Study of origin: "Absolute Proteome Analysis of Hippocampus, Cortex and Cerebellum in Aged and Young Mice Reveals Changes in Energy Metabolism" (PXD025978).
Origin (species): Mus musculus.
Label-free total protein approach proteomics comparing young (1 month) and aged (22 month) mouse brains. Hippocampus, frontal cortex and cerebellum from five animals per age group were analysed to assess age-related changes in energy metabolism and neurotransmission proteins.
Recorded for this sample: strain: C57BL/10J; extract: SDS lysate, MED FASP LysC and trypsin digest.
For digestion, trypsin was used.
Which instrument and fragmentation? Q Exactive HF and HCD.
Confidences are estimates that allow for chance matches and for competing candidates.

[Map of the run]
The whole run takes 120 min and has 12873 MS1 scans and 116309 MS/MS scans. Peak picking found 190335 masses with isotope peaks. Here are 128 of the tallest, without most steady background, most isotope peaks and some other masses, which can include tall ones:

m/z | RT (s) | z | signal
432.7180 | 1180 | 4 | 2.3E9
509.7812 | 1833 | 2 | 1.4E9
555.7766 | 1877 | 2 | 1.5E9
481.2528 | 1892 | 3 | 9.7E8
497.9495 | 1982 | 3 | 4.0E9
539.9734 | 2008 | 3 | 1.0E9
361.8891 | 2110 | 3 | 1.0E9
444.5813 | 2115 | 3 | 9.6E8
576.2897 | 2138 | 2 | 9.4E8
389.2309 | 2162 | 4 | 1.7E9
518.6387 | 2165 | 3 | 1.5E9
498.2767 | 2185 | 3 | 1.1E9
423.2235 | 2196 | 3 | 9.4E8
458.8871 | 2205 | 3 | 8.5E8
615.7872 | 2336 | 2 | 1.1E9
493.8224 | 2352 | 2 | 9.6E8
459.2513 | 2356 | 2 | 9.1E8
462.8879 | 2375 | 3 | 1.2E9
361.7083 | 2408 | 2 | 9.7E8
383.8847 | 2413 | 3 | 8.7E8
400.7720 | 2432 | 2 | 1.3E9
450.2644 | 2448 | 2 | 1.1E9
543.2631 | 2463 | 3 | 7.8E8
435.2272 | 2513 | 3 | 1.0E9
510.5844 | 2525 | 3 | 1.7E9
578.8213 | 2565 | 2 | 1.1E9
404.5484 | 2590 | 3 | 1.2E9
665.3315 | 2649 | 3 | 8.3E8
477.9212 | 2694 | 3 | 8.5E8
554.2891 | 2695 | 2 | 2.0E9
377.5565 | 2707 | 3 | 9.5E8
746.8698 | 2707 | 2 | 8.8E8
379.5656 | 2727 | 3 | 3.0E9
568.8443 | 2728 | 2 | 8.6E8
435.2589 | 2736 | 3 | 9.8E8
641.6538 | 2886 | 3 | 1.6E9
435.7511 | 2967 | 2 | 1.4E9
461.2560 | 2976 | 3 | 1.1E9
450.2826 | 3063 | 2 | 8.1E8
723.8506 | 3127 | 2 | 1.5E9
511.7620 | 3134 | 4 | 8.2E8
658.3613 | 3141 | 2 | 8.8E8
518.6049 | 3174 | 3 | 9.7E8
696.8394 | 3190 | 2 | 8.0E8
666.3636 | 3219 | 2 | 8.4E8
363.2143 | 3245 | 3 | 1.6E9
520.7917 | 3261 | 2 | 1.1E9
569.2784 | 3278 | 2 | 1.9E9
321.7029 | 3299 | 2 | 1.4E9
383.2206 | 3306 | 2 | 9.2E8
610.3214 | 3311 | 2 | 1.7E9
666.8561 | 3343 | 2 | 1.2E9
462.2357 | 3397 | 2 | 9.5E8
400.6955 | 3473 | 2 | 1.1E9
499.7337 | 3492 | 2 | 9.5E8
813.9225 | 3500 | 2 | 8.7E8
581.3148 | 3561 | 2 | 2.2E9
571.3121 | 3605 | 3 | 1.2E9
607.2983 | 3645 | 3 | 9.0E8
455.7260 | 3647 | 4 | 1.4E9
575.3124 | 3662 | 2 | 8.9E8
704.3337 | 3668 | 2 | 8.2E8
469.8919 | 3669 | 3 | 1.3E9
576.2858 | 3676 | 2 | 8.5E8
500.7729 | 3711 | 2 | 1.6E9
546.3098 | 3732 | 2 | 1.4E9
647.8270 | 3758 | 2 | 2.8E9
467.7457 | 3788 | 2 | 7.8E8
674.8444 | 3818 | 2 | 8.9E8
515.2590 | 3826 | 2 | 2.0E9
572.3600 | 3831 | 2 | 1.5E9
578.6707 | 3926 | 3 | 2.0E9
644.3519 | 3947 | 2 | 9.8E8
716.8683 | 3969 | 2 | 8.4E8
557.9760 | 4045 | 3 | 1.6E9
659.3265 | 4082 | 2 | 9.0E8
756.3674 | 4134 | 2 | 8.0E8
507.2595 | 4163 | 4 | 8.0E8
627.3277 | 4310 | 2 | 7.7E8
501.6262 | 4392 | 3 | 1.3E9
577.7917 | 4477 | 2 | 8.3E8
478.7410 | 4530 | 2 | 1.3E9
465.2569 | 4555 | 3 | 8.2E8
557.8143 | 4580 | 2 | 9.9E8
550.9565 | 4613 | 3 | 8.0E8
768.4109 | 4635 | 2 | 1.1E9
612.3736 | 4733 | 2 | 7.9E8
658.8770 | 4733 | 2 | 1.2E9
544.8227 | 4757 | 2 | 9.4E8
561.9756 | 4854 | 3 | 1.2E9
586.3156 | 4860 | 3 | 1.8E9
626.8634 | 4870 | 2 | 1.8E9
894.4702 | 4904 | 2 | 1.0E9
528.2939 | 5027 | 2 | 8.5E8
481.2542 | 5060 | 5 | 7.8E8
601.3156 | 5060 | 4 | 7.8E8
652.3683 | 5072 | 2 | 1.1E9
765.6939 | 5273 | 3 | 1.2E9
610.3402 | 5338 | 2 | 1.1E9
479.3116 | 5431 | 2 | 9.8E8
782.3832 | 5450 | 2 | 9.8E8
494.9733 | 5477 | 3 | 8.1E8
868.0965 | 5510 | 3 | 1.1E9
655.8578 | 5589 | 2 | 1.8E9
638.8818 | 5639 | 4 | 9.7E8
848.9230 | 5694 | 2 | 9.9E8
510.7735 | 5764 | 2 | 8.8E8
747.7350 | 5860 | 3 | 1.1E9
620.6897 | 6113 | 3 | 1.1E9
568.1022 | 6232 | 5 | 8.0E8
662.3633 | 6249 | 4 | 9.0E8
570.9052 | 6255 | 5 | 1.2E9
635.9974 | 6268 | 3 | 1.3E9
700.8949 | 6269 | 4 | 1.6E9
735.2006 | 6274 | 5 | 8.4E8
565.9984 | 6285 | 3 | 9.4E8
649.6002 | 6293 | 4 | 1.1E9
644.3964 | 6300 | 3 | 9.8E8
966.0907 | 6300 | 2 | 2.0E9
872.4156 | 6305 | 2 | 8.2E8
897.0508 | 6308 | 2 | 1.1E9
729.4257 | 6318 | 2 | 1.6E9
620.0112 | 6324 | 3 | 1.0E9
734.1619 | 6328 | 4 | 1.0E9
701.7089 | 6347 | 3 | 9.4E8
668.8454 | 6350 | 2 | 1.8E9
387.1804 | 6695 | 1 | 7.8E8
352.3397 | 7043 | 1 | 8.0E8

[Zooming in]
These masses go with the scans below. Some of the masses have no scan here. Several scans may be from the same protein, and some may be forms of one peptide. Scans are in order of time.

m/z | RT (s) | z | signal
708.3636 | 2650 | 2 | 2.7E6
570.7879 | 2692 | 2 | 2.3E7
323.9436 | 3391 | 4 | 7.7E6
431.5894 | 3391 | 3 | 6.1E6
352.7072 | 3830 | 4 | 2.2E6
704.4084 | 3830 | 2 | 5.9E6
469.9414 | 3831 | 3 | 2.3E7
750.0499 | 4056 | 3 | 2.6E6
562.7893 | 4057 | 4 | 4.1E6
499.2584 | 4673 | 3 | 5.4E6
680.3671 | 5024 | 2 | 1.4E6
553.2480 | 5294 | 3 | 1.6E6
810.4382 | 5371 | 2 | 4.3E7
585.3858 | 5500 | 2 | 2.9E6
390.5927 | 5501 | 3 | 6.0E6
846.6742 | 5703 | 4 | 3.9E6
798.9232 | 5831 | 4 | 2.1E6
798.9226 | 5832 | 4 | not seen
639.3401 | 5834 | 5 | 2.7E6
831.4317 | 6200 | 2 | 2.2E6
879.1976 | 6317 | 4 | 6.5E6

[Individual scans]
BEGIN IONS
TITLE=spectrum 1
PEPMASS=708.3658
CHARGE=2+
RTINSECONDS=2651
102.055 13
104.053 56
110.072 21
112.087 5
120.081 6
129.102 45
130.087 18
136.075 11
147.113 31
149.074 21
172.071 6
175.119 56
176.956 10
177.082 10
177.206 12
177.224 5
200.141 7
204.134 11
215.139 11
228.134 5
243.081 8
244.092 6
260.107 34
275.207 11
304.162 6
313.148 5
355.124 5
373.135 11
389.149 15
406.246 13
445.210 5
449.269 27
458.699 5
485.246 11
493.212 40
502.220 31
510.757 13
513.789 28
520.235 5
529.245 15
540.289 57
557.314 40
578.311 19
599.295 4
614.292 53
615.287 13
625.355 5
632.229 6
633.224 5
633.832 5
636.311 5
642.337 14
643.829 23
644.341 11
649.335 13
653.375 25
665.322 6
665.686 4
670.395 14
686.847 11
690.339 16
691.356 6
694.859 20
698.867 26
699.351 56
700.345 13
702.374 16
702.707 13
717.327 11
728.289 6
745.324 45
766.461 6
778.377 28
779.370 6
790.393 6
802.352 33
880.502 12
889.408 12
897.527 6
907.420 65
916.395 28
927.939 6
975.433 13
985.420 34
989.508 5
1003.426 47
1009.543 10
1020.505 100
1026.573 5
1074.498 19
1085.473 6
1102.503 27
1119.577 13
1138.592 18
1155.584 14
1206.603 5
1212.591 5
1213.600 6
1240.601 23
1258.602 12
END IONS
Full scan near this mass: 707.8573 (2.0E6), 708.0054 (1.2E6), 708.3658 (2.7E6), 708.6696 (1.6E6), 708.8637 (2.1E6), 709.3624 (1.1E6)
Fragment ions: y1 +R = 175.119, y2 +E = 304.162, y4 +PR = 557.314, y5 +I = 670.395, y7 +NI = 897.527, y7++ = 449.269, y8 +E = 1026.573, y8++ = 513.789, y9++ +E = 578.311, y10++ +Q = 642.337, b2 +MQ = 260.107, b3 +E = 389.149, b5 +EN = 632.229, b6 +I = 745.324, b10 = 1240.601, y4-NH3 = 540.289, y5-NH3 = 653.375, y6-NH3 = 766.461, y7-NH3 = 880.502, y8-NH3 = 1009.543, y9-NH3 = 1138.592, y10-NH3++ = 633.832, b2-NH3 = 243.081, b6-NH3 = 728.289, a6 = 717.327, precursor-H2O++ = 698.867, precursor-NH3++ = 699.351, int(EEN-H2O) = 355.124, int(EEN) = 373.135, imm E = 102.055, imm M = 104.053, imm R-NH3 = 112.087
Leading candidate: MQEENIIPRER isolated at M+1 [confident, 99%]

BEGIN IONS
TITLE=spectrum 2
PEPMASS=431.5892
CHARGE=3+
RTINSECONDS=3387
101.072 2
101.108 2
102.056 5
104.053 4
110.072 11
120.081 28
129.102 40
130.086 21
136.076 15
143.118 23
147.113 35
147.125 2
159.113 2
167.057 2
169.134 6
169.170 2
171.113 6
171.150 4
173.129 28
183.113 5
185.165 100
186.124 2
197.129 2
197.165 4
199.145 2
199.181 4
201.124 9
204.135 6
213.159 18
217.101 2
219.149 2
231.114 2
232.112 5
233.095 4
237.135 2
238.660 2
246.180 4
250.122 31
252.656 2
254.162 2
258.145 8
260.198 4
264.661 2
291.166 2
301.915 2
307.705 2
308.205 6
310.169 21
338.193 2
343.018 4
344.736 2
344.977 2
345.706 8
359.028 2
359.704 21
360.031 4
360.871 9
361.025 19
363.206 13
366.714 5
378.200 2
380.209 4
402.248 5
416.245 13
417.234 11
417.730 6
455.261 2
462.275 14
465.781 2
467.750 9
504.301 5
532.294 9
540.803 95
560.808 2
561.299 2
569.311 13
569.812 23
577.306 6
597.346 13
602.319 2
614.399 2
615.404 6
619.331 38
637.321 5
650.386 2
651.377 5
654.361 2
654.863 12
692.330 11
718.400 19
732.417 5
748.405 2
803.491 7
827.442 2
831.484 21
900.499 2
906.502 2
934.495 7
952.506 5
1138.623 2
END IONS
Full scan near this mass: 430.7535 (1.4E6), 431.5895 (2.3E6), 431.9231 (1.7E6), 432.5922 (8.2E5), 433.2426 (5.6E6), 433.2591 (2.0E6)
Fragment ions: y1 +K = 147.113, y2 +C = 250.122, y3 +L = 363.206, y4 +V = 462.275, y5 +D = 577.306, y7 +IH = 827.442, y9++ +PR = 540.803, y9+++ = 360.871, y10++ +L = 597.346, b2 +VL = 213.159, b7 = 831.484, b7++ = 416.245, b8++ +V = 465.781, y1-H2O = 129.102, y1-NH3 = 130.086, y2-H2O = 232.112, y2-NH3 = 233.095, y9-NH3++ = 532.294, a2 = 185.165, a7 = 803.491, int(LC) = 217.101, int(PR) = 254.162, int(PRIH) = 504.301, int(PRIHD) = 619.331, int(PRIHDV) = 718.400, imm K = 101.108, imm H = 110.072
Leading candidate: VLPRIHDVLCK [confident, 99%]

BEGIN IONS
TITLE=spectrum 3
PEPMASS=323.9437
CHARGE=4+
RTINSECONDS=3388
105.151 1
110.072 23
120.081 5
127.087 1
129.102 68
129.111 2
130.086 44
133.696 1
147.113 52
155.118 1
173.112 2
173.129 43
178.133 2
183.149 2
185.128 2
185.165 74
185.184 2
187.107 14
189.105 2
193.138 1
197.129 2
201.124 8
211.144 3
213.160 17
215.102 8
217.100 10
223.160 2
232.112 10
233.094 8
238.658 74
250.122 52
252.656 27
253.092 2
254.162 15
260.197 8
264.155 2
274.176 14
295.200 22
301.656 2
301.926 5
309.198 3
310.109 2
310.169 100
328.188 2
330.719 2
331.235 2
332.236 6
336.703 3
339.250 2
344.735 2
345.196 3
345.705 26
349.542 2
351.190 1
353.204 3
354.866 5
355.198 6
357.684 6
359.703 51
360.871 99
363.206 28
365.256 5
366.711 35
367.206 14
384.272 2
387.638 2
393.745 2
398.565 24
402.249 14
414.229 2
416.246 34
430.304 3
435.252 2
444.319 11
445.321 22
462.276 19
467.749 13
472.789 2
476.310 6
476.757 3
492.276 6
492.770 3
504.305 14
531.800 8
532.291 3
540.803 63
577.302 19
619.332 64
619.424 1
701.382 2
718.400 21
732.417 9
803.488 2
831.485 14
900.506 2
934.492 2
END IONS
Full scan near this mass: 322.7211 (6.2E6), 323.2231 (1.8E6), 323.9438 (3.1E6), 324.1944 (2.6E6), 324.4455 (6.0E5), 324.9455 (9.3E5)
Same neutral mass as scan 2, in a different charge state and at about the same time. Recurring here: that scan's b7++, y1, y2, y3, y4, y5, y9++ and y9+++.
Fragment ions: y1 +K = 147.113, y2 +C = 250.122, y3 +L = 363.206, y4 +V = 462.276, y5 +D = 577.302, y6++ +H = 357.684, y7++ +I = 414.229, y8++ +R = 492.276, y9++ +P = 540.803, y9+++ = 360.871, y10+++ +L = 398.565, b2 +VL = 213.160, b7 = 831.485, b7++ = 416.246, y1-H2O = 129.102, y1-NH3 = 130.086, y2-H2O = 232.112, y2-NH3 = 233.094, y3-H2O = 345.196, y9-H2O++ = 531.800, y9-NH3++ = 532.291, a2 = 185.165, a7 = 803.488, int(LP-CO) = 183.149, int(DV-CO) = 187.107, int(LC-CO) = 189.105, int(LP) = 211.144, int(DV) = 215.102, int(LC) = 217.100, int(HD) = 253.092, int(PR) = 254.162, int(DVL) = 328.188, int(PRIH) = 504.305, int(PRIHD) = 619.332, int(PRIHDV) = 718.400, imm H = 110.072
Leading candidate: VLPRIHDVLCK [confident, 99%]

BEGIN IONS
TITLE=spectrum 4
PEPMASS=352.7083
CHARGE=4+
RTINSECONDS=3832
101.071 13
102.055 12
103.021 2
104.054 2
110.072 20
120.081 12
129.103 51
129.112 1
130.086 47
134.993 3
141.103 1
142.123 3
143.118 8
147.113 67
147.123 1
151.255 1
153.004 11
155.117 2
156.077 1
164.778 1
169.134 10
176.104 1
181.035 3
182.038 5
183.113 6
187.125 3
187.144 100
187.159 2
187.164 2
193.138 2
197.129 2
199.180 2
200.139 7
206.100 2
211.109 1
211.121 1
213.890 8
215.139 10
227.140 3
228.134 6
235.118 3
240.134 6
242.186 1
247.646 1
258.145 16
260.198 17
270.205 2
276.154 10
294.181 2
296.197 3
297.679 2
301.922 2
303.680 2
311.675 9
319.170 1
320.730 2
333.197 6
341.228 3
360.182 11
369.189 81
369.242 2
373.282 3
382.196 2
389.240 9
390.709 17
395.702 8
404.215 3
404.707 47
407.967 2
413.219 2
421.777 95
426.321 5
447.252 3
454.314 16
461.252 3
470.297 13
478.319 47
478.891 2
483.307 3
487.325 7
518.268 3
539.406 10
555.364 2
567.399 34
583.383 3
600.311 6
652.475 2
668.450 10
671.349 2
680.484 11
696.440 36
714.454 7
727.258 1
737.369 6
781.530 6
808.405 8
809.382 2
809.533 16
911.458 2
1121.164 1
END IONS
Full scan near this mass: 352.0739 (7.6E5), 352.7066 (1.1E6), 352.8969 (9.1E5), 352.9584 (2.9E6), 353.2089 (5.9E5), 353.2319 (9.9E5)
Fragment ions: y1 +K = 147.113, y2 +L = 260.198, y3 +I = 373.282, y3++ = 187.144, y4 +N = 487.325, b4++ = 247.646, b5++ +Q = 311.675, b6 +D = 737.369, b6++ = 369.189, b7 +A = 808.405, b7++ = 404.707, b8++ +I = 461.252, b9++ +N = 518.268, y1-H2O = 129.103, y1-NH3 = 130.086, y2-H2O = 242.186, y4-NH3 = 470.297, y5-NH3 = 583.383, b6-H2O++ = 360.182, b7-H2O++ = 395.702, int(IN-CO) = 200.139, int(IN) = 228.134, imm Q = 101.071, imm H = 110.072, imm R = 129.112
Leading candidate: HSRLQDAINILK [confident, 99%]

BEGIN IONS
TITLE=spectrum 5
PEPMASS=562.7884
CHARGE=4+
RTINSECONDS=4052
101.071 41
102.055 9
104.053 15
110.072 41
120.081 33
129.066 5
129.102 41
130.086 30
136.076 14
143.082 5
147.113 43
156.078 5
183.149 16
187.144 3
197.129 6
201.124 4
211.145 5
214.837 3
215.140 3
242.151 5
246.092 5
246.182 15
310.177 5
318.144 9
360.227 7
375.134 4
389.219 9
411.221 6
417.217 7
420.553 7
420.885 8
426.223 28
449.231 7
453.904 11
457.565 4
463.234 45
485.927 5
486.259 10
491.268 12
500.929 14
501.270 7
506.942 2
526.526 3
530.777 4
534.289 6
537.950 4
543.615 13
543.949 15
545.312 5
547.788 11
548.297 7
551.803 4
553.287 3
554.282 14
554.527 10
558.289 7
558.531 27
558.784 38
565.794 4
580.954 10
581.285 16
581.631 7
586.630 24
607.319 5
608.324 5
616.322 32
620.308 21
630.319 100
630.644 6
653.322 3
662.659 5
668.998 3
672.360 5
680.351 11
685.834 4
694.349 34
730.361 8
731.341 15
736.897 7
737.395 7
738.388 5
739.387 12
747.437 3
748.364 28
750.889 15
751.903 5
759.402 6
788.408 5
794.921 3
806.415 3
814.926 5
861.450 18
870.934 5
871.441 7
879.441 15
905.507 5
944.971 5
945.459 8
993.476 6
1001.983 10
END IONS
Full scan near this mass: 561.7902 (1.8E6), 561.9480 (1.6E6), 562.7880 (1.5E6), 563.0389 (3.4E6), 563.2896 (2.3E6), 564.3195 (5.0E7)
Fragment ions: y1 +K = 147.113, y2 +V = 246.182, y3 +N = 360.227, y4 +M = 491.268, y5 +E = 620.308, y6 +Q = 748.364, y7 +L = 861.450, b9++ = 630.319, b9+++ = 420.553, b10++ +Q = 694.349, b10+++ = 463.234, b11++ +L = 750.889, b11+++ = 500.929, b12++ +Q = 814.926, b12+++ = 543.615, b13++ +E = 879.441, b13+++ = 586.630, b15++ +MN = 1001.983, y1-H2O = 129.102, y1-NH3 = 130.086, y6-H2O = 730.361, y6-NH3 = 731.341, b10-NH3++ = 685.834, b13-NH3++ = 870.934, b15-NH3++ = 993.476, a1 = 102.055, precursor-H2O++++ = 558.289, precursor-NH3++++ = 558.531, int(QL) = 242.151, int(MN) = 246.092, int(EMN) = 375.134, imm Q = 101.071, imm M = 104.053, imm H = 110.072, imm F = 120.081, imm Y = 136.076, b9+++ 13C = 420.885, b12+++ 13C = 543.949, precursor-NH3++++ 13C = 558.784, b13-NH3++ 13C = 871.441
Leading candidate: EERLRQYFHQLQEMNVK [confident, 99%]

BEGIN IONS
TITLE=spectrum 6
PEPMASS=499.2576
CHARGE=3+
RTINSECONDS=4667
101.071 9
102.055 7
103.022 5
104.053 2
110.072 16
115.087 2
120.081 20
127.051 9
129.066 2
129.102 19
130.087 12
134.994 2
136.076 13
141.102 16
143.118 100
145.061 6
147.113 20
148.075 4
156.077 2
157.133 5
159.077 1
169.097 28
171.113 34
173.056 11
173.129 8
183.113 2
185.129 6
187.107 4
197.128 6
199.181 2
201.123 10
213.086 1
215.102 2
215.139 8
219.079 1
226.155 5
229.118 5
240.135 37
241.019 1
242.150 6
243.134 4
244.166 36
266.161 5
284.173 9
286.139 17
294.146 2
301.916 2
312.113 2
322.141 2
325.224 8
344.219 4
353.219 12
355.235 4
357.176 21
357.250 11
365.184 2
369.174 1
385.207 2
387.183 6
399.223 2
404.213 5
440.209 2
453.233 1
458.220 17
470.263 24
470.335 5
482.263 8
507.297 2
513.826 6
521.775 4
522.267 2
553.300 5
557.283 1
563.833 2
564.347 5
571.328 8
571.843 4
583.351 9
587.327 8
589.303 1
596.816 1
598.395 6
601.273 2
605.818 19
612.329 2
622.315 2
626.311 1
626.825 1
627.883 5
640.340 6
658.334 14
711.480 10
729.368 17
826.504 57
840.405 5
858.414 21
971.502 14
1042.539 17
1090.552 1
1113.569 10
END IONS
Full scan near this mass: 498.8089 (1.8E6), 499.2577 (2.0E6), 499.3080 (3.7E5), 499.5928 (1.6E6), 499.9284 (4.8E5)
Fragment ions: y1 +K = 147.113, y2 +H = 284.173, y3 +C = 387.183, y4 +A = 458.220, y6 +SI = 658.334, y7 +A = 729.368, y7++ = 365.184, y8 +E = 858.414, y9 +L = 971.502, y10 +A = 1042.539, y10++ = 521.775, y11 +A = 1113.569, y11++ = 557.283, y12++ +P = 605.818, y12+++ = 404.213, b2 +GD = 173.056, b3 +L = 286.139, y1-H2O = 129.102, y1-NH3 = 130.087, y2-H2O = 266.161, y3-H2O = 369.174, y4-H2O = 440.209, y8-H2O = 840.405, y12-H2O++ = 596.816, a2 = 145.061, int(PAA) = 240.135, int(ACH) = 312.113, int(LPAA) = 353.219, int(AALE) = 385.207, int(PAALE) = 482.263, int(PAALEA) = 553.300, imm E = 102.055, imm H = 110.072
Leading candidate: GDLPAALEASIACHK [confident, 99%]
Looks chimeric with: AVDLQILPK (2+), giving b2 = 171.113, y2 = 244.166, y3 = 357.250, b4 = 399.223, y4 = 470.335, y5 = 598.395, y6 = 711.480, y7 = 826.504

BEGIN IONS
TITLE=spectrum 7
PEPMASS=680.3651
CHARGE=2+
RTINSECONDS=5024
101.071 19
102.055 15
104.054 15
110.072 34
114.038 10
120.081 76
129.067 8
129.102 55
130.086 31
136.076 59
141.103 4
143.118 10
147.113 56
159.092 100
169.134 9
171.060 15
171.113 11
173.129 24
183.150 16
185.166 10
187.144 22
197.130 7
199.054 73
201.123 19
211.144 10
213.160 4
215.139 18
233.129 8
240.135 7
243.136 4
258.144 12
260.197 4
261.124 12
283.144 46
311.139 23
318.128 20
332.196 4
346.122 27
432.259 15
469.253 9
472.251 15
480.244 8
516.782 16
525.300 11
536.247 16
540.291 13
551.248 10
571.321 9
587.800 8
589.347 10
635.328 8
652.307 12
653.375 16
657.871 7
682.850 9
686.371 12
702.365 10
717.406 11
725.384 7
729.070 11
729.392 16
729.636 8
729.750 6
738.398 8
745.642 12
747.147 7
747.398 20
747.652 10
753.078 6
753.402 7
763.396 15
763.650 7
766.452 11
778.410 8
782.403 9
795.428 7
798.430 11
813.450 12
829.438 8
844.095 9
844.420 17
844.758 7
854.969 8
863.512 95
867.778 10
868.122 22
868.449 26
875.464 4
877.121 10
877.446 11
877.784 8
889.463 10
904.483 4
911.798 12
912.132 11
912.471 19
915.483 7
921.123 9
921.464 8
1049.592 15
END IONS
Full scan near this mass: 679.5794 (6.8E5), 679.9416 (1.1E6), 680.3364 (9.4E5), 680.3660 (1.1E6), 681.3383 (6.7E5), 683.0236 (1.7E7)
Fragment ions: y1 +K = 147.113, y4 +GHQ = 469.253, y5 +A = 540.291, y6 +L = 653.375, y7 +L = 766.452, y8 +P = 863.512, y8++ = 432.259, y9 +W = 1049.592, y9++ = 525.300, b2 +YF = 311.139, y1-H2O = 129.102, y1-NH3 = 130.086, y2-NH3 = 258.144, y9-NH3++ = 516.782, a2 = 283.144, int(PLLAGH) = 589.347, imm Q = 101.071, imm H = 110.072, imm F = 120.081, imm Y = 136.076, imm W = 159.092
Leading candidate: YFWPLLAGHQK [confident, 99%]

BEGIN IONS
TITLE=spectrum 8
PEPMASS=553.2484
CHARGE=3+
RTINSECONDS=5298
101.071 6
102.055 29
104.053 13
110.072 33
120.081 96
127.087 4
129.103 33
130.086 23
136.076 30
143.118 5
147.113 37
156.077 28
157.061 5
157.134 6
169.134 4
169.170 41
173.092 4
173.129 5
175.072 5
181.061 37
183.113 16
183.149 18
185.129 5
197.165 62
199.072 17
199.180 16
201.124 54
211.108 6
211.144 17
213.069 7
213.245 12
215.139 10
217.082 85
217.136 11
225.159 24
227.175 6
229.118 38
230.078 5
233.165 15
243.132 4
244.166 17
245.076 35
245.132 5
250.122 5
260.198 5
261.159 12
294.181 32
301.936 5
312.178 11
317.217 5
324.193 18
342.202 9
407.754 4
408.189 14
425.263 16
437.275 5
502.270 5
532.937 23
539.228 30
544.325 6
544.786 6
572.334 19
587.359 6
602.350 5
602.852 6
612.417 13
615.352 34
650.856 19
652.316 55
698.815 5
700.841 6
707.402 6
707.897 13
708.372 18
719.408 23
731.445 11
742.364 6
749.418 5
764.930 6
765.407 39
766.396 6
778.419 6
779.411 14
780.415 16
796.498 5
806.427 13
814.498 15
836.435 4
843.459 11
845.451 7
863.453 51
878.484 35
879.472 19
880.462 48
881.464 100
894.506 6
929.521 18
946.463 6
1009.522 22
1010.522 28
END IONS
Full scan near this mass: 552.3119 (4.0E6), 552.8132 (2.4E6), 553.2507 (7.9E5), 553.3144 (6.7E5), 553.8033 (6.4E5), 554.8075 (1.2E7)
Fragment ions: y1 +H = 156.077, y2 +R = 312.178, y3 +L = 425.263, y4 +F = 572.334, y5 +F = 719.408, y6 +S = 806.427, y7 +G = 863.453, y8 +F = 1010.522, b2 +DE = 245.076, y7-H2O = 845.451, y12-NH3++ = 698.815, a2 = 217.082, imm E = 102.055, imm H = 110.072, imm F = 120.081
Leading candidate: DESSDNFGSFFLRH [confident, 99%]

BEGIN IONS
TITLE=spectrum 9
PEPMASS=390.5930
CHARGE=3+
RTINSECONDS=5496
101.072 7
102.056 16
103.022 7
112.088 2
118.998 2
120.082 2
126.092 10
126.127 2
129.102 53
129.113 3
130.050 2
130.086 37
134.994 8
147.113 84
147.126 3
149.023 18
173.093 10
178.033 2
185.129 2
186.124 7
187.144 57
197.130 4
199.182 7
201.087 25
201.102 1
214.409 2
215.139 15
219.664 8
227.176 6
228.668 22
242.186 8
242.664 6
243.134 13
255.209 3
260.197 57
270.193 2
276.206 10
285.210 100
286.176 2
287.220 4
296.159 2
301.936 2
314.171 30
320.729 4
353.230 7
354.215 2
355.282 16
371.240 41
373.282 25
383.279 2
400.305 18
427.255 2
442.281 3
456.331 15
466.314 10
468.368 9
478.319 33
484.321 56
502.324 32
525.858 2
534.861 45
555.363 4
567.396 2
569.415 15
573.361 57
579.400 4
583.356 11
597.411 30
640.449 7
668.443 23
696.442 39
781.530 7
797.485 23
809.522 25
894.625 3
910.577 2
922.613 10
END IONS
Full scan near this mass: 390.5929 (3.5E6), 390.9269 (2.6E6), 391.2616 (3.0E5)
Fragment ions: y1 +K = 147.113, y2 +L = 260.197, y3 +I = 373.282, y3++ = 187.144, y4 +E = 502.324, y5 +A = 573.361, y8++ +RLL = 478.319, y9++ +L = 534.861, b2 +TL = 215.139, b3 +R = 371.240, b3++ = 186.124, b4 +L = 484.321, b4++ = 242.664, b5 +L = 597.411, b6 +A = 668.443, b7 +E = 797.485, b8 +I = 910.577, y1-H2O = 129.102, y1-NH3 = 130.086, y2-H2O = 242.186, y9-H2O++ = 525.858, b2-H2O = 197.130, b3-H2O = 353.230, b3-NH3 = 354.215, b4-H2O = 466.314, b5-H2O = 579.400, a4 = 456.331, a5 = 569.415, a6 = 640.449, int(AE-CO) = 173.093, int(LA) = 185.129, int(LL-CO) = 199.182, int(AE) = 201.087, int(LL) = 227.176, int(EI) = 243.134, int(LR) = 270.193, int(LAE-H2O) = 296.159, int(LAE) = 314.171, int(LRL) = 383.279, int(LLAE) = 427.255, imm E = 102.056, imm R-NH3 = 112.088, imm R = 129.113
Leading candidate: TLRLLAEILK [confident, 99%]

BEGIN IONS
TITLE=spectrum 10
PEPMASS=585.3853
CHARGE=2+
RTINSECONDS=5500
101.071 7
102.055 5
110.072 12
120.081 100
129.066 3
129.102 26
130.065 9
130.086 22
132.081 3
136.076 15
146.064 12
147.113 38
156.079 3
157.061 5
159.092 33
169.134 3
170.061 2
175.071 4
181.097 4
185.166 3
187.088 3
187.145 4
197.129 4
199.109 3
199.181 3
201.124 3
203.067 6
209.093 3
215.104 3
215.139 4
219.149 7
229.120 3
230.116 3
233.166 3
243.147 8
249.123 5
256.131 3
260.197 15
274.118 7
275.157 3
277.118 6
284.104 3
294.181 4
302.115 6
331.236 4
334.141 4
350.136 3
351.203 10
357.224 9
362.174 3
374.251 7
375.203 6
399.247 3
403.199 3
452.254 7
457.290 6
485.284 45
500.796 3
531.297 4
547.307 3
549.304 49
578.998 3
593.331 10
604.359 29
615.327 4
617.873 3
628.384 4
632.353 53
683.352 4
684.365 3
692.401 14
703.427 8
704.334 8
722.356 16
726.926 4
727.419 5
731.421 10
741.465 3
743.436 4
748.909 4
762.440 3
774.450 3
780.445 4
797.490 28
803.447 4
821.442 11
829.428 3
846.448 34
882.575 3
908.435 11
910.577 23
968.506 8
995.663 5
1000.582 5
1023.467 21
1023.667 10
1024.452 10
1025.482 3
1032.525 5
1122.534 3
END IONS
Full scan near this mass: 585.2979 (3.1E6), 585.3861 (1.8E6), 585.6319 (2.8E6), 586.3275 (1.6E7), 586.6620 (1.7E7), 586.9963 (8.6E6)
Same neutral mass as scan 9, in a different charge state and at about the same time. Recurring here: that scan's b2, b7, b8, y1 and y2.
Fragment ions: y1 +K = 147.113, y2 +L = 260.197, b2 +TL = 215.139, b7 = 797.490, b7++ = 399.247, b8 +I = 910.577, b9 +L = 1023.667, y1-H2O = 129.102, y1-NH3 = 130.086, b2-H2O = 197.129, a2 = 187.145, a8 = 882.575, a9 = 995.663, imm E = 102.055
Leading candidate: TLRLLAEILK [fairly confident, 90%]

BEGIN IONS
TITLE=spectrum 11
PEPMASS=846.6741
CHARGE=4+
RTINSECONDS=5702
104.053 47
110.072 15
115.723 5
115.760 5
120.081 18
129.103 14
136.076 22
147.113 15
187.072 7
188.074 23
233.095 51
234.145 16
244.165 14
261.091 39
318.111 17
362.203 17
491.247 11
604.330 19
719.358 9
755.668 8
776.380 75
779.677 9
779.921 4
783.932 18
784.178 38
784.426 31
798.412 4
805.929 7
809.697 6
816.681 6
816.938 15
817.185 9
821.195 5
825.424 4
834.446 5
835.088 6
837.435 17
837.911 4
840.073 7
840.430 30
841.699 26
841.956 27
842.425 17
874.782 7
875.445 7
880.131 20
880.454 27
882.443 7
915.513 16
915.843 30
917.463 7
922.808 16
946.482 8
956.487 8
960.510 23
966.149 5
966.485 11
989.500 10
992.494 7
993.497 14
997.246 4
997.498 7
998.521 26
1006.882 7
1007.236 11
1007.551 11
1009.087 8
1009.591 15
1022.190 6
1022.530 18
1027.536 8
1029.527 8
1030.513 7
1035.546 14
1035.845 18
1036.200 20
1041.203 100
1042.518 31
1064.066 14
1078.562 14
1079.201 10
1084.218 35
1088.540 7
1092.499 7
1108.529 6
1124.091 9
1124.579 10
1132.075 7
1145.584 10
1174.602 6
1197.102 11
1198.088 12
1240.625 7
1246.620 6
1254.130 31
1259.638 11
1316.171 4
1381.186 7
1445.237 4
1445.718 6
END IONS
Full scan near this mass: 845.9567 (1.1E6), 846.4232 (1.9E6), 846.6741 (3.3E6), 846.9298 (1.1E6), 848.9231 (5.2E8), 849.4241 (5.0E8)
Fragment ions: y1 +K = 147.113, y2 +S = 234.145, y4 +GA = 362.203, y5 +E = 491.247, y6 +I = 604.330, y7 +D = 719.358, y8 +G = 776.380, y9 +V = 875.445, y10 +N = 989.500, y11 +C = 1092.499, y24+++ = 880.131, y25+++ +Q = 922.808, y26+++ +I = 960.510, y27+++ +N = 998.521, y28+++ +A = 1022.190, y29+++ +G = 1041.203, y30+++ +E = 1084.218, b2 +ME = 261.091, b3 +G = 318.111, b19++ = 1064.066, b20++ +Y = 1145.584, b21++ +C = 1197.102, b21+++ = 798.412, b22++ +N = 1254.130, b30+++ = 1079.201, y1-H2O = 129.103, b25-NH3++ = 1381.186, a2 = 233.095, int(EG) = 187.072, imm M = 104.053, imm Y = 136.076, y28+++ 13C = 1022.530
Leading candidate: MEGANIQPNRVTYQRLIAAYCNVGDIEGASK isolated at M+2 [confident, 99%]

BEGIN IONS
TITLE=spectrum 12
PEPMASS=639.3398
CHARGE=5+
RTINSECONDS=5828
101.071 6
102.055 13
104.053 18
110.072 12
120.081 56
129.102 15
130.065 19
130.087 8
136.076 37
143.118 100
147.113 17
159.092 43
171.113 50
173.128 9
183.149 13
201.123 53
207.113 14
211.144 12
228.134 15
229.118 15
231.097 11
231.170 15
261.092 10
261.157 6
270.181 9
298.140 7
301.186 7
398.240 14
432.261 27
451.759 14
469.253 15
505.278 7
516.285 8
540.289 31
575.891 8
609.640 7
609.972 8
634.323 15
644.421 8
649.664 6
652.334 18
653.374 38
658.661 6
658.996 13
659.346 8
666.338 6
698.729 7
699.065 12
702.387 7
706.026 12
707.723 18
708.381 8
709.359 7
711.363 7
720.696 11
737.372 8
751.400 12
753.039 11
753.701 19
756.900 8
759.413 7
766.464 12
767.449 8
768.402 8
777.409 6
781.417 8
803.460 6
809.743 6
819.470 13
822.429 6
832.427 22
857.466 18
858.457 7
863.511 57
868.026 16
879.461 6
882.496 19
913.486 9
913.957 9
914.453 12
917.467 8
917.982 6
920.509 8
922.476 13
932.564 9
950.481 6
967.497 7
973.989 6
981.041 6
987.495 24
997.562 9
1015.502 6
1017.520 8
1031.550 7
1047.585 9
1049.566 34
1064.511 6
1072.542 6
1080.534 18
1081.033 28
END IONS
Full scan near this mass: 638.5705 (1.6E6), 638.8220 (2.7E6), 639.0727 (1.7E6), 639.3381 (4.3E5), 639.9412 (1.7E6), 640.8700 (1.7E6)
Against scan 7, the neutral mass is about 1832.95 Da heavier. Shared peaks include that scan's y1, y4, y5, y6, y7, y8 and y8++.
Fragment ions: y1 +K = 147.113, y4 +GHQ = 469.253, y5 +A = 540.289, y6 +L = 653.374, y7 +L = 766.464, y8 +P = 863.511, y8++ = 432.261, b2 +AV = 171.113, b16++ = 917.467, b17+++ +Y = 666.338, b18++ +F = 1072.542, b20+++ +WP = 809.743, y1-H2O = 129.102, y1-NH3 = 130.087, a2 = 143.118, imm Q = 101.071, imm E = 102.055, imm M = 104.053, imm H = 110.072, imm F = 120.081, imm Y = 136.076, imm W = 159.092
Leading candidate: AVMEALREEGFPIRPHYFWPLLAGHQK [fairly confident, 90%]

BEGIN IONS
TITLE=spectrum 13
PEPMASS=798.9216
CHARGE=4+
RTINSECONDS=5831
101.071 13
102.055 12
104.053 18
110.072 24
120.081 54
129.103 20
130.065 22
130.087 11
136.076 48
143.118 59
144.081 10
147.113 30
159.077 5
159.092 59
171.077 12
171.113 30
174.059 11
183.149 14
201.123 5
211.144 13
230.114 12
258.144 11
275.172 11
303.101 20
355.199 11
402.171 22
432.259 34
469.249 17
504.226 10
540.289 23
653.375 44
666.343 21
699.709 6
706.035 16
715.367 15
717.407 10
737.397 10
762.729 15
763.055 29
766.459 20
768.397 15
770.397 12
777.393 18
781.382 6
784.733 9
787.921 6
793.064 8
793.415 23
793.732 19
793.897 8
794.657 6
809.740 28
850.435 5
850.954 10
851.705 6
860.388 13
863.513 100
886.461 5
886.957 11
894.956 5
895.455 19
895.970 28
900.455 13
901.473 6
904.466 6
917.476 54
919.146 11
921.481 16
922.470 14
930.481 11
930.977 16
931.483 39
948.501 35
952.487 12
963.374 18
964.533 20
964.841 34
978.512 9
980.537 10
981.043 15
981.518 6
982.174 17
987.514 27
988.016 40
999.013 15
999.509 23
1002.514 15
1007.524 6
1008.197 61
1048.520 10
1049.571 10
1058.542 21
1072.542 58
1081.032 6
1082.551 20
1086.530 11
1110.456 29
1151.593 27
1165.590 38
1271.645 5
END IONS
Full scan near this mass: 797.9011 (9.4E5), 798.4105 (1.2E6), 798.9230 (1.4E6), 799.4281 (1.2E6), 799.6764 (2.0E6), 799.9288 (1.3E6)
The same neutral mass as scan 12, at another charge and at about the same time. The peaks in common include scan 12's b20+++, y1, y4, y5, y6, y7, y8 and y8++.
Fragment ions: y1 +K = 147.113, y2 +Q = 275.172, y4 +GH = 469.249, y5 +A = 540.289, y6 +L = 653.375, y7 +L = 766.459, y8 +P = 863.513, y8++ = 432.259, y16++ = 980.537, y23+++ = 921.481, y25+++ +ME = 1008.197, b2 +AV = 171.113, b8 = 900.455, b10 +EG = 1086.530, b16++ = 917.476, b17++ +Y = 999.013, b17+++ = 666.343, b18++ +F = 1072.542, b18+++ = 715.367, b19++ +W = 1165.590, b19+++ = 777.393, b20+++ +P = 809.740, y1-H2O = 129.103, y1-NH3 = 130.087, y2-NH3 = 258.144, a2 = 143.118, precursor-NH3++++ = 794.657, int(PI-CO) = 183.149, int(PI) = 211.144, imm Q = 101.071, imm E = 102.055, imm M = 104.053, imm H = 110.072, imm F = 120.081, imm Y = 136.076, imm W = 159.092, y16++ 13C = 981.043, b17++ 13C = 999.509
Leading candidate: AVMEALREEGFPIRPHYFWPLLAGHQK [confident, 99%]

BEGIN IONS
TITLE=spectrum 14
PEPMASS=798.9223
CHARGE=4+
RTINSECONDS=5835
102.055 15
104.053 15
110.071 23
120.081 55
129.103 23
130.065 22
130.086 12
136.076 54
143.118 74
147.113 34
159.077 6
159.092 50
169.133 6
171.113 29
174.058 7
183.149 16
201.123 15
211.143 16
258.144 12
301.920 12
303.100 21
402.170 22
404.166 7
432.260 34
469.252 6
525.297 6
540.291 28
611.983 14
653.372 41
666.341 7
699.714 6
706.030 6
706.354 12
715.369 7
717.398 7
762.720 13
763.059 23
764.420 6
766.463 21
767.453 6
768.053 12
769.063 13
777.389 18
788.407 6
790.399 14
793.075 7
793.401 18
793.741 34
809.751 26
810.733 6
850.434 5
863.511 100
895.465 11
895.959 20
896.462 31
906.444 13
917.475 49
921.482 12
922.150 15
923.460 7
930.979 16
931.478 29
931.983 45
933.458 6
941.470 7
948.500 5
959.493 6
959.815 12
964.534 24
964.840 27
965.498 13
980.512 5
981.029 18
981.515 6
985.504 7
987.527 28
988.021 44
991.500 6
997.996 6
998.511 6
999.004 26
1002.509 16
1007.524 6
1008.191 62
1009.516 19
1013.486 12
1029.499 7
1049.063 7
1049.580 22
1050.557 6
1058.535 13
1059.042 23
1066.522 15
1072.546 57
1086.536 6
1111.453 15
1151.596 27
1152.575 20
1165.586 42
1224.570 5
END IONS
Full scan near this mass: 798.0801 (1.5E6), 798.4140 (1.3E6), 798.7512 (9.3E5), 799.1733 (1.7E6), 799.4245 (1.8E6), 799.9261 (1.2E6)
The same neutral mass as scan 12, at another charge and at about the same time. Recurring here: that scan's b20+++, y1, y4, y5, y6, y7, y8 and y8++.
Fragment ions: y1 +K = 147.113, y4 +GHQ = 469.252, y5 +A = 540.291, y6 +L = 653.372, y7 +L = 766.463, y8 +P = 863.511, y8++ = 432.260, y9 +W = 1049.580, y9++ = 525.297, y23+++ = 921.482, y25+++ +ME = 1008.191, b2 +AV = 171.113, b9 = 1029.499, b10 +G = 1086.536, b16++ = 917.475, b16+++ = 611.983, b17++ +Y = 999.004, b17+++ = 666.341, b18++ +F = 1072.546, b18+++ = 715.369, b19++ +W = 1165.586, b19+++ = 777.389, b20+++ +P = 809.751, y1-H2O = 129.103, y1-NH3 = 130.086, y2-NH3 = 258.144, a2 = 143.118, a10 = 1058.535, int(PI-CO) = 183.149, int(PI) = 211.143, int(PIRPHY) = 764.420, imm E = 102.055, imm M = 104.053, imm H = 110.071, imm F = 120.081, imm Y = 136.076, imm W = 159.092
Leading candidate: AVMEALREEGFPIRPHYFWPLLAGHQK [confident, 99%]

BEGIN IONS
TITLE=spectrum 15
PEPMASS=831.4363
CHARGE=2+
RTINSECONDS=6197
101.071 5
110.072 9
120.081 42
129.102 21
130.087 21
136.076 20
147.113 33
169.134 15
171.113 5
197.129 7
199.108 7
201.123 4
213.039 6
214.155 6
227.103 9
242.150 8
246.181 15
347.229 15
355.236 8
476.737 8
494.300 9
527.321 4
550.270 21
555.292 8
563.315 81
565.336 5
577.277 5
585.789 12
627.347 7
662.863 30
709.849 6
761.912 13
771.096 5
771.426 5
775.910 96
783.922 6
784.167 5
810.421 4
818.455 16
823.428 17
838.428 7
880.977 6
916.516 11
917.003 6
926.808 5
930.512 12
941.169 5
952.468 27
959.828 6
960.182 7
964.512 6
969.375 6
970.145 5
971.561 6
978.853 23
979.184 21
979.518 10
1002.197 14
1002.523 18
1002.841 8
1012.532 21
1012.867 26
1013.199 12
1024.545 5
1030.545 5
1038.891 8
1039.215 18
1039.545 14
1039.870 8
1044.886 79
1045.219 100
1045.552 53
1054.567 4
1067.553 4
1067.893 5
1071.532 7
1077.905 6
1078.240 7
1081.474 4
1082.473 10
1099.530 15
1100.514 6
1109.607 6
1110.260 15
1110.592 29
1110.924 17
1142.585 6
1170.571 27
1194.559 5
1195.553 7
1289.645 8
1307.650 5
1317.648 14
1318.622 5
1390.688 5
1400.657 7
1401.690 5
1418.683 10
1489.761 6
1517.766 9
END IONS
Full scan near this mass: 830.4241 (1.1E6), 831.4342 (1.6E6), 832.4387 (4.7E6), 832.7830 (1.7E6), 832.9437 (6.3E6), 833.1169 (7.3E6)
Fragment ions: y1 +K = 147.113, y9 = 1081.474, y10 +L = 1194.559, y11 +L = 1307.650, b2 +QL = 242.150, b3 +L = 355.236, y1-H2O = 129.102, y1-NH3 = 130.087, y11-H2O = 1289.645, a1 = 101.071, a2 = 214.155
Leading candidate: QLLLLLCSEENMQK [fairly confident, 85%] / something else [doubtful, 15%]

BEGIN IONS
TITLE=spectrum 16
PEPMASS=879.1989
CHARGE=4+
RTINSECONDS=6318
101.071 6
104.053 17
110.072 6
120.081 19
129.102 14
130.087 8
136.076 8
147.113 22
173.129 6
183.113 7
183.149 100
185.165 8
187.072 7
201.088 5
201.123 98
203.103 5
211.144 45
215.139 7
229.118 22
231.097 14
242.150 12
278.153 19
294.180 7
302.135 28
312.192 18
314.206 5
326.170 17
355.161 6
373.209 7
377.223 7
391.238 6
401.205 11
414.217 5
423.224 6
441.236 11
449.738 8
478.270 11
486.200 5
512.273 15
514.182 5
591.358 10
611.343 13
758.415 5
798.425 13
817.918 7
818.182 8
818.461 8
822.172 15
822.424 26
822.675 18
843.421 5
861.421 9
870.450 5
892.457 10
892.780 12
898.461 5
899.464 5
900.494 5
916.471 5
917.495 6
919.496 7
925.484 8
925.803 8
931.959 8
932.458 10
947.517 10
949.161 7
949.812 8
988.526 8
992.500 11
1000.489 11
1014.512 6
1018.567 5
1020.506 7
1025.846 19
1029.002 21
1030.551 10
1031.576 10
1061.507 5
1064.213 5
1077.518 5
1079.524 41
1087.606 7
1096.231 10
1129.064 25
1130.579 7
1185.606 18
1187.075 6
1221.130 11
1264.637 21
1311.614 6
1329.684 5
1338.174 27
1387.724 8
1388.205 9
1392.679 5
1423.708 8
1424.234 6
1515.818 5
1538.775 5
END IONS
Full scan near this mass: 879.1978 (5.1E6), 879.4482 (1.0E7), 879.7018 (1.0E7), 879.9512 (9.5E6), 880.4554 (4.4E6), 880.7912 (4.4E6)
Fragment ions: y1 +K = 147.113, y2 +M = 278.153, y3 +V = 377.223, y4 +T = 478.270, y5 +L = 591.358, y8 +ENI = 947.517, y9 +A = 1018.567, y12 +MEN = 1392.679, y17++ = 931.959, y18++ +H = 1000.489, y19++ +G = 1029.002, y20++ +T = 1079.524, y21++ +V = 1129.064, y22++ +L = 1185.606, y23++ +A = 1221.130, y24++ +S = 1264.637, y24+++ = 843.421, y25++ +F = 1338.174, y25+++ = 892.457, y26++ +V = 1387.724, y26+++ = 925.484, y27+++ +A = 949.161, y29+++ +TE = 1025.846, y31++++ +PI = 822.172, b2 +DL = 229.118, b3 +P = 326.170, y1-H2O = 129.102, y1-NH3 = 130.087, a2 = 201.123, int(LP-CO) = 183.149, int(EA) = 201.088, int(TE-CO) = 203.103, int(LP) = 211.144, int(IT) = 215.139, int(TE) = 231.097, int(PIT-H2O) = 294.180, int(TEA) = 302.135, int(PIT) = 312.192, int(LVT) = 314.206, int(TEAV) = 401.205, int(PITE) = 441.236, int(PITEA) = 512.273, int(PITEAV) = 611.343, imm M = 104.053, imm H = 110.072, imm F = 120.081, y31++++ 13C = 822.424, y31++++ 13C2 = 822.675, y17++ 13C = 932.458
Leading candidate: DLPITEAVFSALVTGHARAGDMENAENILTVMK [confident, 99%]

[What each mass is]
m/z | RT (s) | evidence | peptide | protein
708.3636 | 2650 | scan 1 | MQEENIIPRER isolated at M+1 | Lrpprc
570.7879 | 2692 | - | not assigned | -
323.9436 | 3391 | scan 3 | VLPRIHDVLCK | Lrpprc
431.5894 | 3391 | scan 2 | VLPRIHDVLCK | Lrpprc
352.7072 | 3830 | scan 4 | HSRLQDAINILK | Lrpprc
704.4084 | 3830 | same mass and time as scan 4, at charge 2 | HSRLQDAINILK | Lrpprc
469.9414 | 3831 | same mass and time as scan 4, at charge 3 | HSRLQDAINILK | Lrpprc
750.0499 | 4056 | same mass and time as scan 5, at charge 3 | EERLRQYFHQLQEMNVK | Lrpprc
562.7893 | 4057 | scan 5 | EERLRQYFHQLQEMNVK | Lrpprc
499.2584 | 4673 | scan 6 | GDLPAALEASIACHK | Lrpprc
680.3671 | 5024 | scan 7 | YFWPLLAGHQK | Lrpprc
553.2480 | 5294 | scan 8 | DESSDNFGSFFLRH | Lrpprc
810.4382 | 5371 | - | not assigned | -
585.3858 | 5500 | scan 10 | TLRLLAEILK | Lrpprc
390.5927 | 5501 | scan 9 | TLRLLAEILK | Lrpprc
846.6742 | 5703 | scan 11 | MEGANIQPNRVTYQRLIAAYCNVGDIEGASK isolated at M+2 | Lrpprc
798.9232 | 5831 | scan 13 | AVMEALREEGFPIRPHYFWPLLAGHQK | Lrpprc
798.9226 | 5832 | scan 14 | AVMEALREEGFPIRPHYFWPLLAGHQK | Lrpprc
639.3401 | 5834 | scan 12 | AVMEALREEGFPIRPHYFWPLLAGHQK | Lrpprc
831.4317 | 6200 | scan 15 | QLLLLLCSEENMQK | Lrpprc
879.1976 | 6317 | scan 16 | DLPITEAVFSALVTGHARAGDMENAENILTVMK | Lrpprc

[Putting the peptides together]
- Scans 1, 2, 3, 4, 5, 6, 7, 8, 9, 10, 11, 12, 13, 14, 15 and 16: 12 peptides of Leucine-rich PPR motif-containing protein, mitochondrial (Lrpprc, Q6PB66). These scans cover residues 187-217, 226-258, 365-378, 424-450, 600-616, 683-696, 760-771, 835-849, 853-863 and 980-1000 of its 1392 residues.